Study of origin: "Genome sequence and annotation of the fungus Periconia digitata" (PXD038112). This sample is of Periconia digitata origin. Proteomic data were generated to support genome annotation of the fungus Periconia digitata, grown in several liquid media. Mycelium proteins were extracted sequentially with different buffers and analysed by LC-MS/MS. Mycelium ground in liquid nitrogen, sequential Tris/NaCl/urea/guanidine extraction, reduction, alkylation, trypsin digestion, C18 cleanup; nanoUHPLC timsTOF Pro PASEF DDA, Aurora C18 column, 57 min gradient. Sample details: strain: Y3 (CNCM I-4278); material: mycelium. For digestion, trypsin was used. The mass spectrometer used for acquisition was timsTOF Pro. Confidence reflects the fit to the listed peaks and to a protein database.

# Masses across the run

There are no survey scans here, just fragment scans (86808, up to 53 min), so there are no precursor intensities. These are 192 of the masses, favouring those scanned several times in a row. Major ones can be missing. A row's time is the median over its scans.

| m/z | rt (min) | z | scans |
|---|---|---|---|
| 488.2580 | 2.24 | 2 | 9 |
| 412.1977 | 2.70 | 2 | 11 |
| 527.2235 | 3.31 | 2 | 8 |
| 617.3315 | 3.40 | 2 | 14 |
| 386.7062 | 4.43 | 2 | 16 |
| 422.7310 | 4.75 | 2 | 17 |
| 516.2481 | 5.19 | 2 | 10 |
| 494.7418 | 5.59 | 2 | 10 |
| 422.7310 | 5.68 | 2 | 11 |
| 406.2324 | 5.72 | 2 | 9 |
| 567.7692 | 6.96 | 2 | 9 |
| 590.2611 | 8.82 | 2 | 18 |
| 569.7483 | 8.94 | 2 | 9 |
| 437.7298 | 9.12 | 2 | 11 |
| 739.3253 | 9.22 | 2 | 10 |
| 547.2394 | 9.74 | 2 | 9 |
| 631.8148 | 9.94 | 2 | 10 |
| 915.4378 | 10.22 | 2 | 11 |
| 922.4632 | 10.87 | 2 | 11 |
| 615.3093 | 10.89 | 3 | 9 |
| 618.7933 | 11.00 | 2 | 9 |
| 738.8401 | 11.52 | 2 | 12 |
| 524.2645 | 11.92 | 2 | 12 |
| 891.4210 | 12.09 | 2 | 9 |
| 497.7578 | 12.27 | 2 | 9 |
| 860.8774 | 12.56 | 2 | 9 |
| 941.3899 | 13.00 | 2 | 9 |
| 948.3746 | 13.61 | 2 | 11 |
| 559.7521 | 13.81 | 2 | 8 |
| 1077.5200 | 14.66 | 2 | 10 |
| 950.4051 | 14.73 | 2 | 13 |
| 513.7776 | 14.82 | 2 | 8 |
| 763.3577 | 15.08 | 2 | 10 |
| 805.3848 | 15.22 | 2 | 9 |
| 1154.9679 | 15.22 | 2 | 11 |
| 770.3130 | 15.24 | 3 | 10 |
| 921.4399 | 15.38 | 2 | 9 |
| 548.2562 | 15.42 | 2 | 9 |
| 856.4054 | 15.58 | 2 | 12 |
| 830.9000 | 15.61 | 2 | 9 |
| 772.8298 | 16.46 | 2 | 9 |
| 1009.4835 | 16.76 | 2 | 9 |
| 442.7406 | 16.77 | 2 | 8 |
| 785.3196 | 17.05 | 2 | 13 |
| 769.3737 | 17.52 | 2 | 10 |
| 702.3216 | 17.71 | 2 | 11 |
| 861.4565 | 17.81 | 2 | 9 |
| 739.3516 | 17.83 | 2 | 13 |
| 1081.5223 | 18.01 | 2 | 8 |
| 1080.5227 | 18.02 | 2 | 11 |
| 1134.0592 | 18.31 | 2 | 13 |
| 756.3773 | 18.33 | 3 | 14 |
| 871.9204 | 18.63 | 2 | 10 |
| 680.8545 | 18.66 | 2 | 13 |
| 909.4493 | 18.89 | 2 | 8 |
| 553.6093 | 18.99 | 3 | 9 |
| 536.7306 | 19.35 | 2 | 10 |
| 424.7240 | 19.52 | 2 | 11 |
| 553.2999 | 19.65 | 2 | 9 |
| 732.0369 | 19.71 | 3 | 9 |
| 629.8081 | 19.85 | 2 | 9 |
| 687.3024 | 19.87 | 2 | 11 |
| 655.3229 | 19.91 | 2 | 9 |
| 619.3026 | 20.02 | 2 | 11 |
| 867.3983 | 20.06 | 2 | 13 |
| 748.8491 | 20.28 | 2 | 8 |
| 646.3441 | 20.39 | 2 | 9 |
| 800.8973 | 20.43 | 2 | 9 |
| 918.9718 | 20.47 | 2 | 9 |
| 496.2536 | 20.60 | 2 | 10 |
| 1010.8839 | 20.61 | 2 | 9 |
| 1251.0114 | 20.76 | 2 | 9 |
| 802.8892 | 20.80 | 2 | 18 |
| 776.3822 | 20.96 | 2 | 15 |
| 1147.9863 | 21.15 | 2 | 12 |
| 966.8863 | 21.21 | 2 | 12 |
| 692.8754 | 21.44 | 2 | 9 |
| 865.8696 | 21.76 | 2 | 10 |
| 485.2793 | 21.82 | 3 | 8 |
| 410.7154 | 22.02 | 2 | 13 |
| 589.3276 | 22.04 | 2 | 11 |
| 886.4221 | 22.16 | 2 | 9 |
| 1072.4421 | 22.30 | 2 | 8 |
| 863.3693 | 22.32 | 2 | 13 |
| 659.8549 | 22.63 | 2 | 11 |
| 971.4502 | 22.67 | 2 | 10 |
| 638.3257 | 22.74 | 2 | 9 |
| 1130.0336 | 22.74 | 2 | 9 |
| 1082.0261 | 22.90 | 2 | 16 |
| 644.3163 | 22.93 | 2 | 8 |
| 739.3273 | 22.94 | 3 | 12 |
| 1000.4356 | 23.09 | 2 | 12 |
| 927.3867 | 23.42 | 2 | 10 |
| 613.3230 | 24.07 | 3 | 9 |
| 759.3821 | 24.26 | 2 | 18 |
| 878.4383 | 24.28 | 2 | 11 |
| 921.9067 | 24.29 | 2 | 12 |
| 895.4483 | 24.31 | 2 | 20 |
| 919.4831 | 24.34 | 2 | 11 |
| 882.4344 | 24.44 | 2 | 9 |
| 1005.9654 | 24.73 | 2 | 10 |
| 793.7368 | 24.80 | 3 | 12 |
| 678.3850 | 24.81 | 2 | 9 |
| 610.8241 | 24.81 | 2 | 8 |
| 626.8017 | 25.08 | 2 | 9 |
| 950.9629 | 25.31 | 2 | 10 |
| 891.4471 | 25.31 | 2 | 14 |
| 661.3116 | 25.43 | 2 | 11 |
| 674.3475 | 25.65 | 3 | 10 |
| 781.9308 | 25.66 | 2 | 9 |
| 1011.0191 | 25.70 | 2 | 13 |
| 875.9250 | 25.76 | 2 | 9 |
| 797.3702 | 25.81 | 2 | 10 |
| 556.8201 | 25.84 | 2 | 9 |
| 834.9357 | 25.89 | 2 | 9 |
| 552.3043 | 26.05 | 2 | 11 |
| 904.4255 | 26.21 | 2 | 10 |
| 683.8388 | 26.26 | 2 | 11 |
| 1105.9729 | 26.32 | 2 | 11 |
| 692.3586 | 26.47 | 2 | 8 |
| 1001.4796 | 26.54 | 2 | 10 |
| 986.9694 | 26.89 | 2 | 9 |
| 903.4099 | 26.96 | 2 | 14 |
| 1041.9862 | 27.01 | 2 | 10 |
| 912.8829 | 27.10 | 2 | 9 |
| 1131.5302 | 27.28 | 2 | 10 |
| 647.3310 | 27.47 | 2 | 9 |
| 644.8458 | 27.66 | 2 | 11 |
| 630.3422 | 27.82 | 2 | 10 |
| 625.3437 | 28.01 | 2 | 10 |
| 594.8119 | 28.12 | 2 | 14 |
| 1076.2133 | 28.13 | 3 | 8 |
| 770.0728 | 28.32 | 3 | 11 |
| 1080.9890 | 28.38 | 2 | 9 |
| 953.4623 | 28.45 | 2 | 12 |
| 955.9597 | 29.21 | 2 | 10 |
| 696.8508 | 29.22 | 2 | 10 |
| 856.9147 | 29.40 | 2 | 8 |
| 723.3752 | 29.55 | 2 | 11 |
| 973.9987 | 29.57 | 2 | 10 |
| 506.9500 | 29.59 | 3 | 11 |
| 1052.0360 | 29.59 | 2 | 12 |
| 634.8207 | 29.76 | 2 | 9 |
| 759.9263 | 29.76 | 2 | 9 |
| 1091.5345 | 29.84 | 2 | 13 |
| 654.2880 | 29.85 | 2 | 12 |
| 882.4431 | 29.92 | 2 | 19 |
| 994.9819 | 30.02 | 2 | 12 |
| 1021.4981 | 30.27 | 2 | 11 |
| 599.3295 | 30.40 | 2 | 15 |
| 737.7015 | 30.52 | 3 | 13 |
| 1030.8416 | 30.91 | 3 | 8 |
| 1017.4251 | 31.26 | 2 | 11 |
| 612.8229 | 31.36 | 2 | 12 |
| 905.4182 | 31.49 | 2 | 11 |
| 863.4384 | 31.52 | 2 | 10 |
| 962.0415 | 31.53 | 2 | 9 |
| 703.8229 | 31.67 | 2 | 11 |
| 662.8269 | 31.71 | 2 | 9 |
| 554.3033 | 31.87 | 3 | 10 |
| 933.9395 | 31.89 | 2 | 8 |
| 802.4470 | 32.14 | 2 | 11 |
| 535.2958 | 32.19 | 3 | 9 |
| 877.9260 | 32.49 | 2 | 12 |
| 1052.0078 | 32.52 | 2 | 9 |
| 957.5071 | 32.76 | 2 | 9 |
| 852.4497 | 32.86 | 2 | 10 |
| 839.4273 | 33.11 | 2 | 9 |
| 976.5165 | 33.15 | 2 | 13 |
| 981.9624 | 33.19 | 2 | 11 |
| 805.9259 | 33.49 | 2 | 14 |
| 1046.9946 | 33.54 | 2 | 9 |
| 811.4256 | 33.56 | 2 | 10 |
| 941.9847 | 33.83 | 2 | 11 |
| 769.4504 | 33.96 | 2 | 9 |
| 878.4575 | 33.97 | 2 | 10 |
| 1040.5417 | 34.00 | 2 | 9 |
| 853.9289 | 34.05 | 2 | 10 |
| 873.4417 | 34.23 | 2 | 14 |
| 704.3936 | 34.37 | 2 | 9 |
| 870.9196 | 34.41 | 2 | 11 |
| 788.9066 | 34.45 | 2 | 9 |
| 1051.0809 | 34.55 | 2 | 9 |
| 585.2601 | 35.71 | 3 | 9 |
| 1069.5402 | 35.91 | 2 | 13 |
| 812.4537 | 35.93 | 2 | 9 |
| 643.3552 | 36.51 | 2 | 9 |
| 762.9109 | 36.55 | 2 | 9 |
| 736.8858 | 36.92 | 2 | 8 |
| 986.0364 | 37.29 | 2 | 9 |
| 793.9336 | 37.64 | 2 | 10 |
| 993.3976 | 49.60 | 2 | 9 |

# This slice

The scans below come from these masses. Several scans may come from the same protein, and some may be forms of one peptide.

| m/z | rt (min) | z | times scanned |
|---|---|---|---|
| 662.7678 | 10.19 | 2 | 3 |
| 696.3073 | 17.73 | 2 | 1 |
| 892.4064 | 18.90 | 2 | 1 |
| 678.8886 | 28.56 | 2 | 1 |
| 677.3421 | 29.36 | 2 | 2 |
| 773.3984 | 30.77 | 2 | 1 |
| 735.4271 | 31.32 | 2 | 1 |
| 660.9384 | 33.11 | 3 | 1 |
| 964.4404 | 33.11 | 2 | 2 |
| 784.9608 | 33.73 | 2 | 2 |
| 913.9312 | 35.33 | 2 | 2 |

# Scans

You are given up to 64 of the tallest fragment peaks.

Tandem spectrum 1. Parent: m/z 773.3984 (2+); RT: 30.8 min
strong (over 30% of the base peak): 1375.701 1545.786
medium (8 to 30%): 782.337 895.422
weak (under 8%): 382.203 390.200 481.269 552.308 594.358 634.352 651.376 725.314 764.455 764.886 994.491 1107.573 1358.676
Top candidate: GIPGNLVLGGYDQSR (good, 90%)
Assigned peaks: 382.203 [int(IPGN)] | 390.200 [y3] | 552.308 [b6] | 594.358 [int(PGNLVL)] | 634.352 [b7-NH3] | 651.376 [b7] | 725.314 [y6] | 764.455 [b8] | 764.886 [parent-NH3^2] | 782.337 [y7] | 895.422 [y8] | 994.491 [y9] | 1107.573 [y10] | 1358.676 [y13-NH3] | 1375.701 [y13] | 1545.786 [parent]

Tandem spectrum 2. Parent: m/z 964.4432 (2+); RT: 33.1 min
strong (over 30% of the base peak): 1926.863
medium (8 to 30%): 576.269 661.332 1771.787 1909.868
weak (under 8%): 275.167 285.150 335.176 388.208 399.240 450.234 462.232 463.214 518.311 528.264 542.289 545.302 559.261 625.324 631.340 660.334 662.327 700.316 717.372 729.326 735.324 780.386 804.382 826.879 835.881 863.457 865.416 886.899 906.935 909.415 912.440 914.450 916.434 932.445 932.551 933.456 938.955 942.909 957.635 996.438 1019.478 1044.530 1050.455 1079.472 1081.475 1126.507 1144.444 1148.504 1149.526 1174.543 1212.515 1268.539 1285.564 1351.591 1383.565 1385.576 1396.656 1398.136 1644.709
Top candidate: GVQIFDGSQSEGFDWQK (firm, 99%)
Assigned peaks: 275.167 [y2] | 285.150 [b3] | 545.302 [b5] | 559.261 [y4-NH3] | 576.269 [y4] | 660.334 [b6] | 700.316 [b7-NH3] | 804.382 [b8] | 909.415 [y7] | 914.450 [b9-H2O] | 932.445 [b9] | 996.438 [y8] | 1019.478 [b10] | 1148.504 [b11] | 1268.539 [y11] | 1383.565 [y12] | 1771.787 [y15]

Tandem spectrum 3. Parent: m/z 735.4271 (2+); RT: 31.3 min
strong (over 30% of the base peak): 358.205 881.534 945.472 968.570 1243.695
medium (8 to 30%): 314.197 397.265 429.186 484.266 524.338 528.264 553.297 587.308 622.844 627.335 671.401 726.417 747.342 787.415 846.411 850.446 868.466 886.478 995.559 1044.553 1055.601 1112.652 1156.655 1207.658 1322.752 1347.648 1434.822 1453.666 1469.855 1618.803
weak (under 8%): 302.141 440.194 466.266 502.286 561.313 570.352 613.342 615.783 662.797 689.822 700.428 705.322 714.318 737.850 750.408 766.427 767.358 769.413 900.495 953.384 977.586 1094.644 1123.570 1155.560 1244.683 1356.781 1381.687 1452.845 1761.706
Top candidate: LISTSSPLTLVPNK (firm, 99%)
Assigned peaks: 358.205 [y3] | 484.266 [b5-H2O] | 502.286 [b5] | 524.338 [int(PLTLV)] | 570.352 [y5] | 613.342 [y12-H2O^2] | 671.401 [y6] | 726.417 [parent-H2O^2] | 881.534 [y8] | 900.495 [b9] | 968.570 [y9] | 995.559 [b10-H2O] | 1055.601 [y10] | 1094.644 [b11-H2O] | 1112.652 [b11] | 1156.655 [y11] | 1243.695 [y12] | 1356.781 [y13] | 1469.855 [parent]

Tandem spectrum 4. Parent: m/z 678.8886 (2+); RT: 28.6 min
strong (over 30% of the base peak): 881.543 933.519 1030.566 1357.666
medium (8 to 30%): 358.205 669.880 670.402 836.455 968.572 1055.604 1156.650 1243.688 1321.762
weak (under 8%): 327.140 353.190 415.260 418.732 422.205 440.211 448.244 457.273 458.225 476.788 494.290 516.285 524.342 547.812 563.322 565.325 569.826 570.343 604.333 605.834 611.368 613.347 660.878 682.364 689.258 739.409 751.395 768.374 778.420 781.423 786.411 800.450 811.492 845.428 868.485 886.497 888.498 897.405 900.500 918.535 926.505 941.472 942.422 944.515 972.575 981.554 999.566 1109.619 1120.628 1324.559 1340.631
Compared with scan 3, this peptide measures about 113.08 Da lighter. Recurring here: that scan's y3, y8, y9, y10, y11 and y12. Moved by the same mass: scan 3's b11 to 999.566 (b10 here), y5 to 457.273 (y4 here).
Top candidate: ISTSSPLTLVPNK (firm, 99%)
Assigned peaks: 358.205 [y3] | 457.273 [y4] | 458.225 [b5-H2O] | 524.342 [int(PLTLV)] | 569.826 [y11-H2O^2] | 669.880 [parent-H2O^2] | 881.543 [y8] | 900.500 [b9] | 968.572 [y9] | 981.554 [b10-H2O] | 999.566 [b10] | 1055.604 [y10] | 1156.650 [y11] | 1243.688 [y12]

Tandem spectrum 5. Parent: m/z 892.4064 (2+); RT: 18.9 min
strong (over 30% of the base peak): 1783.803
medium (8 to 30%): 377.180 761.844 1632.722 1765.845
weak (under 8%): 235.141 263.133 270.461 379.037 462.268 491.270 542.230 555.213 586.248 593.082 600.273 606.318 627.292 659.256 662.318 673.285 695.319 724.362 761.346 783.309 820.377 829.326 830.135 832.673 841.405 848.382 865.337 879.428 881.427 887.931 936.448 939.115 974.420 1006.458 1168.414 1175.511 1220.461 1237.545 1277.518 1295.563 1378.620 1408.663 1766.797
Top candidate: YVNIGDGEGTGQGQNFK (good, 90%)
Assigned peaks: 235.141 [a2] | 377.180 [b3] | 662.318 [b6] | 695.319 [y14-H2O^2] | 761.346 [y15^2] | 820.377 [a8] | 848.382 [b8] | 879.428 [y8] | 936.448 [y9] | 1006.458 [b10] | 1237.545 [y12] | 1277.518 [y13-NH3]

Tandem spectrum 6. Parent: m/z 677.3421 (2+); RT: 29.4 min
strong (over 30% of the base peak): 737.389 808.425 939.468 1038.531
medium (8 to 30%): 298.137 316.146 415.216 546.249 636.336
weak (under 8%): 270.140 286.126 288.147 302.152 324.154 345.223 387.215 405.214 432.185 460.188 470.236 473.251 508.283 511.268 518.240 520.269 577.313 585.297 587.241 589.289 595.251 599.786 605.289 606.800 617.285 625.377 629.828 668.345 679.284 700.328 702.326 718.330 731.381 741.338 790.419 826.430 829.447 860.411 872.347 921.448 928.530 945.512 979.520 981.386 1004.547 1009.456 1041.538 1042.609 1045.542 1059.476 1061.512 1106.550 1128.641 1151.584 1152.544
Top candidate: DSLVMATQYVAR (firm, 99%)
Assigned peaks: 298.137 [b3-H2O] | 302.152 [int(VMA)] | 316.146 [b3] | 345.223 [y3] | 415.216 [b4] | 432.185 [int(MATQ)] | 470.236 [y8^2] | 508.283 [y4] | 511.268 [y9-NH3^2] | 546.249 [b5] | 617.285 [b6] | 636.336 [y5] | 668.345 [parent-H2O^2] | 700.328 [b7-H2O] | 718.330 [b7] | 737.389 [y6] | 790.419 [y7-H2O] | 808.425 [y7] | 921.448 [y8-H2O] | 939.468 [y8] | 1009.456 [b9] | 1038.531 [y9]

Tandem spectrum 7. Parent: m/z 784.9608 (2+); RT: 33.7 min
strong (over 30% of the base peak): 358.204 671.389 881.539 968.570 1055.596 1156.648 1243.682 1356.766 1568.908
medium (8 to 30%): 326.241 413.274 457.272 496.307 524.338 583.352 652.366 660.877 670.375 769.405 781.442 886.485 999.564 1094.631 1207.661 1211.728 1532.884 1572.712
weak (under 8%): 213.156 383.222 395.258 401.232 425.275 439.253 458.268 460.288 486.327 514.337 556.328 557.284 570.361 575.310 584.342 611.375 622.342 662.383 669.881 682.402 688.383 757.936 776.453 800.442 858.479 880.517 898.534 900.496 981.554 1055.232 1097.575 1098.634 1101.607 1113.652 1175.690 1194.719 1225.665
Compared with scan 3, this peptide measures about 99.07 Da heavier. Shared peaks include that scan's y3, y5, y8, y9, y10, y11, y12 and y13. Moved by the same mass: that scan's b9 to 999.564 (b10 here), b11 to 1211.728 (b12 here).
Top candidate: VLISTSSPLTLVPNK (firm, 99%)
Assigned peaks: 213.156 [b2] | 326.241 [b3] | 358.204 [y3] | 395.258 [b4-H2O] | 413.274 [b4] | 425.275 [int(PLTL)] | 457.272 [y4] | 496.307 [b5-H2O] | 524.338 [int(PLTLV)] | 570.361 [y5] | 622.342 [y12^2] | 669.881 [y13-H2O^2] | 670.375 [b7-H2O] | 688.383 [b7] | 776.453 [parent-NH3^2] | 880.517 [b9-H2O] | 881.539 [y8] | 968.570 [y9] | 981.554 [b10-H2O] | 999.564 [b10] | 1055.596 [y10] | 1094.631 [b11-H2O] | 1156.648 [y11] | 1211.728 [b12] | 1225.665 [y12-H2O] | 1243.682 [y12] | 1356.766 [y13] | 1568.908 [parent]

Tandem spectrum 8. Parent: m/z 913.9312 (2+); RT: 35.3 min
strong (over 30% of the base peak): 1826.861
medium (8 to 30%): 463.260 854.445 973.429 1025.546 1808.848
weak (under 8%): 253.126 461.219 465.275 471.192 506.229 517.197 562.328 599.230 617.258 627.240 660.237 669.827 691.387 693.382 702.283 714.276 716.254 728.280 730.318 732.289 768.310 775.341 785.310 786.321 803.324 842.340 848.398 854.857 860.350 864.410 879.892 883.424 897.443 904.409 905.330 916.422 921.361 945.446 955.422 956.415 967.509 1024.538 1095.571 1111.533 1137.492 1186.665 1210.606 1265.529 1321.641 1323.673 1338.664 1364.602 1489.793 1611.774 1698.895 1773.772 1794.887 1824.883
Top candidate: SQSWQDAGIYEVPLPH (firm, 99%)
Assigned peaks: 253.126 [y2] | 463.260 [y4] | 471.192 [b4-H2O] | 517.197 [int(SWQD)] | 562.328 [y5] | 617.258 [b5] | 669.827 [y12^2] | 691.387 [y6] | 714.276 [b6-H2O] | 732.289 [b6] | 785.310 [b7-H2O] | 786.321 [b7-NH3] | 803.324 [b7] | 842.340 [b8-H2O] | 854.445 [y7] | 860.350 [b8] | 955.422 [b9-H2O] | 956.415 [b9-NH3] | 967.509 [y8] | 973.429 [b9] | 1024.538 [y9] | 1095.571 [y10] | 1210.606 [y11] | 1265.529 [b11] | 1321.641 [y12-NH3] | 1338.664 [y12] | 1364.602 [b12] | 1611.774 [y14] | 1826.861 [parent]

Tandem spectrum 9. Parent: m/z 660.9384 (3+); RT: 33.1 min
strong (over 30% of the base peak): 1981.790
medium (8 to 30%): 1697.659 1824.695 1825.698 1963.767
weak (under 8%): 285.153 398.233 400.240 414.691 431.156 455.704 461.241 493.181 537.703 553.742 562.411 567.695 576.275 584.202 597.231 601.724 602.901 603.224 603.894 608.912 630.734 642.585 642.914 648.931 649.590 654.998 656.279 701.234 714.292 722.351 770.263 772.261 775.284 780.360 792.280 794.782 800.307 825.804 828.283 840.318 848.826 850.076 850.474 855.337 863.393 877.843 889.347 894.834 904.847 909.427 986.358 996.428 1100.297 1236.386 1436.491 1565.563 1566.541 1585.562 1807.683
Compared with scan 2, the neutral mass is about 52.92 Da heavier. Recurring here: that scan's b3, y4, y7 and y8. Shifted by that mass: that scan's y12 to 1436.491, y15 to 1824.695.
Top candidate: GVQIFDGSQSEGFDWQK and an iron(III) ion in place of three protons (+52.911 Da), position not fixed by the fragments (good, 90%)
Assigned peaks: 285.153 [b3] | 398.233 [b4] | 461.241 [y3] | 553.742 [y9-H2O^2] | 576.275 [y4] | 770.263 [b7] | 780.360 [y6] | 792.280 [y13^2] | 840.318 [y14-NH3^2] | 848.826 [y14^2] | 909.427 [y7] | 996.428 [y8] | 1436.491 [y12] | 1565.563 [y13-H2O] | 1566.541 [y13-NH3] | 1807.683 [y15-NH3] | 1824.695 [y15]

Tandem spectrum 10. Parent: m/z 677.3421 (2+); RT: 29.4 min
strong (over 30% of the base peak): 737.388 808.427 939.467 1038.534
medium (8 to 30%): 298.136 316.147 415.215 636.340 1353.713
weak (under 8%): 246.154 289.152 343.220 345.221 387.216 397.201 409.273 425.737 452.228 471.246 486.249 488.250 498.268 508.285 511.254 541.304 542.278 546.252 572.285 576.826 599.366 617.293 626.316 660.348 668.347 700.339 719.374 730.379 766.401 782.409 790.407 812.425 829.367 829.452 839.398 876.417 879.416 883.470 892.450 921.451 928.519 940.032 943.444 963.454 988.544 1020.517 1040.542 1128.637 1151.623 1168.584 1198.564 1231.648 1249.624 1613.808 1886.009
Same precursor as scan 6 and at about the same time. Shared peaks include scan 6's b6, y3, y4, y5, y6, y7, y8 and y9.
Top candidate: DSLVMATQYVAR (firm, 99%)
Assigned peaks: 246.154 [y2] | 298.136 [b3-H2O] | 316.147 [b3] | 345.221 [y3] | 397.201 [b4-H2O] | 415.215 [b4] | 508.285 [y4] | 511.254 [y9-NH3^2] | 546.252 [b5] | 617.293 [b6] | 636.340 [y5] | 700.339 [b7-H2O] | 719.374 [y6-H2O] | 737.388 [y6] | 790.407 [y7-H2O] | 808.427 [y7] | 829.367 [b8-NH3] | 921.451 [y8-H2O] | 939.467 [y8] | 1020.517 [y9-H2O] | 1038.534 [y9] | 1151.623 [y10]

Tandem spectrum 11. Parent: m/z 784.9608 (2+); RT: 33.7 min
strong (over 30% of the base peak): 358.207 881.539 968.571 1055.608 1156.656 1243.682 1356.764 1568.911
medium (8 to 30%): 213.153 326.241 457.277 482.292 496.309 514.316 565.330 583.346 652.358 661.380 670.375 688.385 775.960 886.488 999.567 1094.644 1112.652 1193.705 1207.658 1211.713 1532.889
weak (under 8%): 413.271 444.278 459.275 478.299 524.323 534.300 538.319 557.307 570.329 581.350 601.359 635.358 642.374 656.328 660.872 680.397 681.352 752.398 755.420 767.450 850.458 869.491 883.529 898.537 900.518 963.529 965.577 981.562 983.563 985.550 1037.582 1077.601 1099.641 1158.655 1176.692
Same precursor as scan 7 and at about the same time. The peaks in common include that scan's y3, y4, y8, y9, y10, y11, y12 and y13.
Top candidate: VLISTSSPLTLVPNK (firm, 99%)
Assigned peaks: 326.241 [b3] | 358.207 [y3] | 413.271 [b4] | 457.277 [y4] | 496.309 [b5-H2O] | 514.316 [b5] | 570.329 [y11-NH3^2] | 583.346 [b6-H2O] | 601.359 [b6] | 670.375 [b7-H2O] | 688.385 [b7] | 767.450 [y7-NH3] | 775.960 [parent-H2O^2] | 881.539 [y8] | 898.537 [b9] | 968.571 [y9] | 981.562 [b10-H2O] | 999.567 [b10] | 1037.582 [y10-H2O] | 1055.608 [y10] | 1094.644 [b11-H2O] | 1112.652 [b11] | 1156.656 [y11] | 1193.705 [b12-H2O] | 1211.713 [b12] | 1243.682 [y12] | 1356.764 [y13] | 1568.911 [parent]

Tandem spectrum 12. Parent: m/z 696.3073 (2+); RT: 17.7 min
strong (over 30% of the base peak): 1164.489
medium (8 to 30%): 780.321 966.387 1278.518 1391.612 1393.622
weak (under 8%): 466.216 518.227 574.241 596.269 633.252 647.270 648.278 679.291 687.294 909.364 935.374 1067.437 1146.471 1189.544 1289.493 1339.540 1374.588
Top candidate: LNPTGEFDGNDGR (firm, 99%)
Assigned peaks: 518.227 [y5] | 574.241 [y11-NH3^2] | 633.252 [y6] | 687.294 [parent-H2O^2] | 780.321 [y7] | 909.364 [y8] | 966.387 [y9] | 1067.437 [y10] | 1146.471 [y11-H2O] | 1164.489 [y11] | 1278.518 [y12] | 1391.612 [parent]

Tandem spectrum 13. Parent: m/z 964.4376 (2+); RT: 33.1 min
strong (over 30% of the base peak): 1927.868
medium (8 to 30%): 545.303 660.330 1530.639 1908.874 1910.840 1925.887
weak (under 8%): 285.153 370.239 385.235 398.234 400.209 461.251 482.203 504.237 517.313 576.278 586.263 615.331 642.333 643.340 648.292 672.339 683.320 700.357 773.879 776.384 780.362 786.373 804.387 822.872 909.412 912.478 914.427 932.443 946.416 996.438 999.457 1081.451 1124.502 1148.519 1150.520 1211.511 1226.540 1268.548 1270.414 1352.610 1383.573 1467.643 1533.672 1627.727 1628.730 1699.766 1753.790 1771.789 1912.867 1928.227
Same precursor as scan 2 and at about the same time. Recurring here: that scan's b9, b11, y4, y7, y8, y11, y12 and y15.
Top candidate: GVQIFDGSQSEGFDWQK (firm, 99%)
Assigned peaks: 285.153 [b3] | 398.234 [b4] | 461.251 [y3] | 517.313 [a5] | 545.303 [b5] | 576.278 [y4] | 642.333 [b6-H2O] | 660.330 [b6] | 780.362 [y6] | 786.373 [b8-H2O] | 804.387 [b8] | 909.412 [y7] | 914.427 [b9-H2O] | 932.443 [b9] | 996.438 [y8] | 1124.502 [y9] | 1148.519 [b11] | 1211.511 [y10] | 1268.548 [y11] | 1352.610 [b13] | 1383.573 [y12] | 1467.643 [b14] | 1530.639 [y13] | 1753.790 [y15-H2O] | 1771.789 [y15] | 1927.868 [parent]

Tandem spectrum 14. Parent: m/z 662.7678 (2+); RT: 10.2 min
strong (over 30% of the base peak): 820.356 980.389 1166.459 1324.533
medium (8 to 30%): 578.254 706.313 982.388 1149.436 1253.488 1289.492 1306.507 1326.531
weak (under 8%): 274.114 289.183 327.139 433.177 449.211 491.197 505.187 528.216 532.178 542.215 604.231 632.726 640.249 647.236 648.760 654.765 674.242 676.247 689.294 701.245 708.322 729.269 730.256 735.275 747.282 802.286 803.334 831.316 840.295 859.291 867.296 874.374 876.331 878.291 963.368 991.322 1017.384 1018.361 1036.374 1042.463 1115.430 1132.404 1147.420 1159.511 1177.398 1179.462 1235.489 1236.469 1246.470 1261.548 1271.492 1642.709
Top candidate: ASWC[+57.0215]NQEC[+57.0215]AAK (firm, 99%)
Assigned peaks: 274.114 [int(SW)] | 289.183 [y3] | 327.139 [b3-H2O] | 449.211 [y4] | 505.187 [b4] | 532.178 [int(C[+57.0215]NQE)] | 578.254 [y5] | 689.294 [y6-NH3] | 706.313 [y6] | 729.269 [b6-H2O] | 730.256 [b6-NH3] | 747.282 [b6] | 803.334 [y7-NH3] | 820.356 [y7] | 859.291 [b7-NH3] | 876.331 [b7] | 963.368 [y8-NH3] | 980.389 [y8] | 1018.361 [b8-H2O] | 1036.374 [b8] | 1149.436 [y9-NH3] | 1166.459 [y9] | 1235.489 [y10-H2O] | 1236.469 [y10-NH3] | 1253.488 [y10] | 1324.533 [parent]

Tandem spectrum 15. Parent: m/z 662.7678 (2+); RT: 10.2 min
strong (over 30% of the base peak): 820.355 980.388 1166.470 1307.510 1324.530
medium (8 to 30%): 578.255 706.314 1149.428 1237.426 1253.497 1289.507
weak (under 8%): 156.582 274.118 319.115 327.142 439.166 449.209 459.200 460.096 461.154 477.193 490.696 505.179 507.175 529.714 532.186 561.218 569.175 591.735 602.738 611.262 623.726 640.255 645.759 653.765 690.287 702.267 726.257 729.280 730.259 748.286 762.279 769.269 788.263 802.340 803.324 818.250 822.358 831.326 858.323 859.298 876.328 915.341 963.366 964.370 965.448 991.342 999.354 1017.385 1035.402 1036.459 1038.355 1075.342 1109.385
Same precursor as scan 14 and at about the same time. The peaks in common include that scan's b7, y4, y5, y6, y7, y8, y9 and y10.
Top candidate: ASWC[+57.0215]NQEC[+57.0215]AAK (firm, 99%)
Assigned peaks: 274.118 [int(SW)] | 327.142 [b3-H2O] | 449.209 [y4] | 461.154 [int(WC[+57.0215]N)] | 490.696 [y8^2] | 505.179 [b4] | 578.255 [y5] | 653.765 [parent-H2O^2] | 706.314 [y6] | 729.280 [b6-H2O] | 730.259 [b6-NH3] | 802.340 [y7-H2O] | 803.324 [y7-NH3] | 820.355 [y7] | 858.323 [b7-H2O] | 859.298 [b7-NH3] | 876.328 [b7] | 963.366 [y8-NH3] | 980.388 [y8] | 1149.428 [y9-NH3] | 1166.470 [y9] | 1253.497 [y10] | 1324.530 [parent]

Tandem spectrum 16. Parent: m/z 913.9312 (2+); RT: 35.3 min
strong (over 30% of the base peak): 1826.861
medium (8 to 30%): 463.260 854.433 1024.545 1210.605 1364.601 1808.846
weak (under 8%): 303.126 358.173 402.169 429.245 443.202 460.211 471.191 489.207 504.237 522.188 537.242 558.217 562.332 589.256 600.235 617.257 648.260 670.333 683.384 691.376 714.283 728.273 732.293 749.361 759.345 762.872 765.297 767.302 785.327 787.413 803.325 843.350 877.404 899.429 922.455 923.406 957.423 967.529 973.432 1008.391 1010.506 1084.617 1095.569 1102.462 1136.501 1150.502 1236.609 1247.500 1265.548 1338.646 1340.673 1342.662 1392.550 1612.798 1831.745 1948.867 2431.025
Same precursor as scan 8 and at about the same time. Shared peaks include scan 8's y5, y6, y7, y8, y9, y10, y11 and y12.
Top candidate: SQSWQDAGIYEVPLPH (firm, 99%)
Assigned peaks: 303.126 [b3] | 463.260 [y4] | 471.191 [b4-H2O] | 489.207 [b4] | 562.332 [y5] | 600.235 [b5-NH3] | 617.257 [b5] | 691.376 [y6] | 714.283 [b6-H2O] | 732.293 [b6] | 762.872 [y13^2] | 785.327 [b7-H2O] | 803.325 [b7] | 854.433 [y7] | 967.529 [y8] | 973.432 [b9] | 1024.545 [y9] | 1095.569 [y10] | 1136.501 [b10] | 1210.605 [y11] | 1265.548 [b11] | 1338.646 [y12] | 1364.601 [b12] | 1826.861 [parent]

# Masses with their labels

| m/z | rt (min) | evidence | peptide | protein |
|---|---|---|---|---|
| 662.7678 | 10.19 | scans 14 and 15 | ASWC[+57.0215]NQEC[+57.0215]AAK | Peptidase A1 domain-containing protein (A0A9W4U7X2) |
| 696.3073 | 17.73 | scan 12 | LNPTGEFDGNDGR | Peptidase A1 domain-containing protein (A0A9W4U7X2) |
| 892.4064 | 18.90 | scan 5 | YVNIGDGEGTGQGQNFK | Peptidase A1 domain-containing protein (A0A9W4U7X2) |
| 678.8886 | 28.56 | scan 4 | ISTSSPLTLVPNK | Peptidase A1 domain-containing protein (A0A9W4U7X2) |
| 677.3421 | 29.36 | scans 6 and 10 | DSLVMATQYVAR | Peptidase A1 domain-containing protein (A0A9W4U7X2) |
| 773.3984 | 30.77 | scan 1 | GIPGNLVLGGYDQSR | Peptidase A1 domain-containing protein (A0A9W4U7X2) |
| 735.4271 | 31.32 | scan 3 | LISTSSPLTLVPNK | Peptidase A1 domain-containing protein (A0A9W4U7X2) |
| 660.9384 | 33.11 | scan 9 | GVQIFDGSQSEGFDWQK plus an iron(III) ion in place of three protons (+52.911 Da), site not determined | Peptidase A1 domain-containing protein (A0A9W4U7X2) |
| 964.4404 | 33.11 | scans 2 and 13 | GVQIFDGSQSEGFDWQK | Peptidase A1 domain-containing protein (A0A9W4U7X2) |
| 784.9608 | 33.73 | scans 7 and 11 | VLISTSSPLTLVPNK | Peptidase A1 domain-containing protein (A0A9W4U7X2) |
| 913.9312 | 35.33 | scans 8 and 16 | SQSWQDAGIYEVPLPH | Peptidase A1 domain-containing protein (A0A9W4U7X2) |

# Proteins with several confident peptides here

- Scans 1, 2, 3, 4, 5, 6, 7, 8, 9, 10, 11, 12, 13, 14, 15 and 16: 10 peptides of Peptidase A1 domain-containing protein (PDIGIT_LOCUS2820, A0A9W4U7X2). These scans cover residues 16-28, 33-75, 77-109, 133-144 and 201-215 of its 692 residues.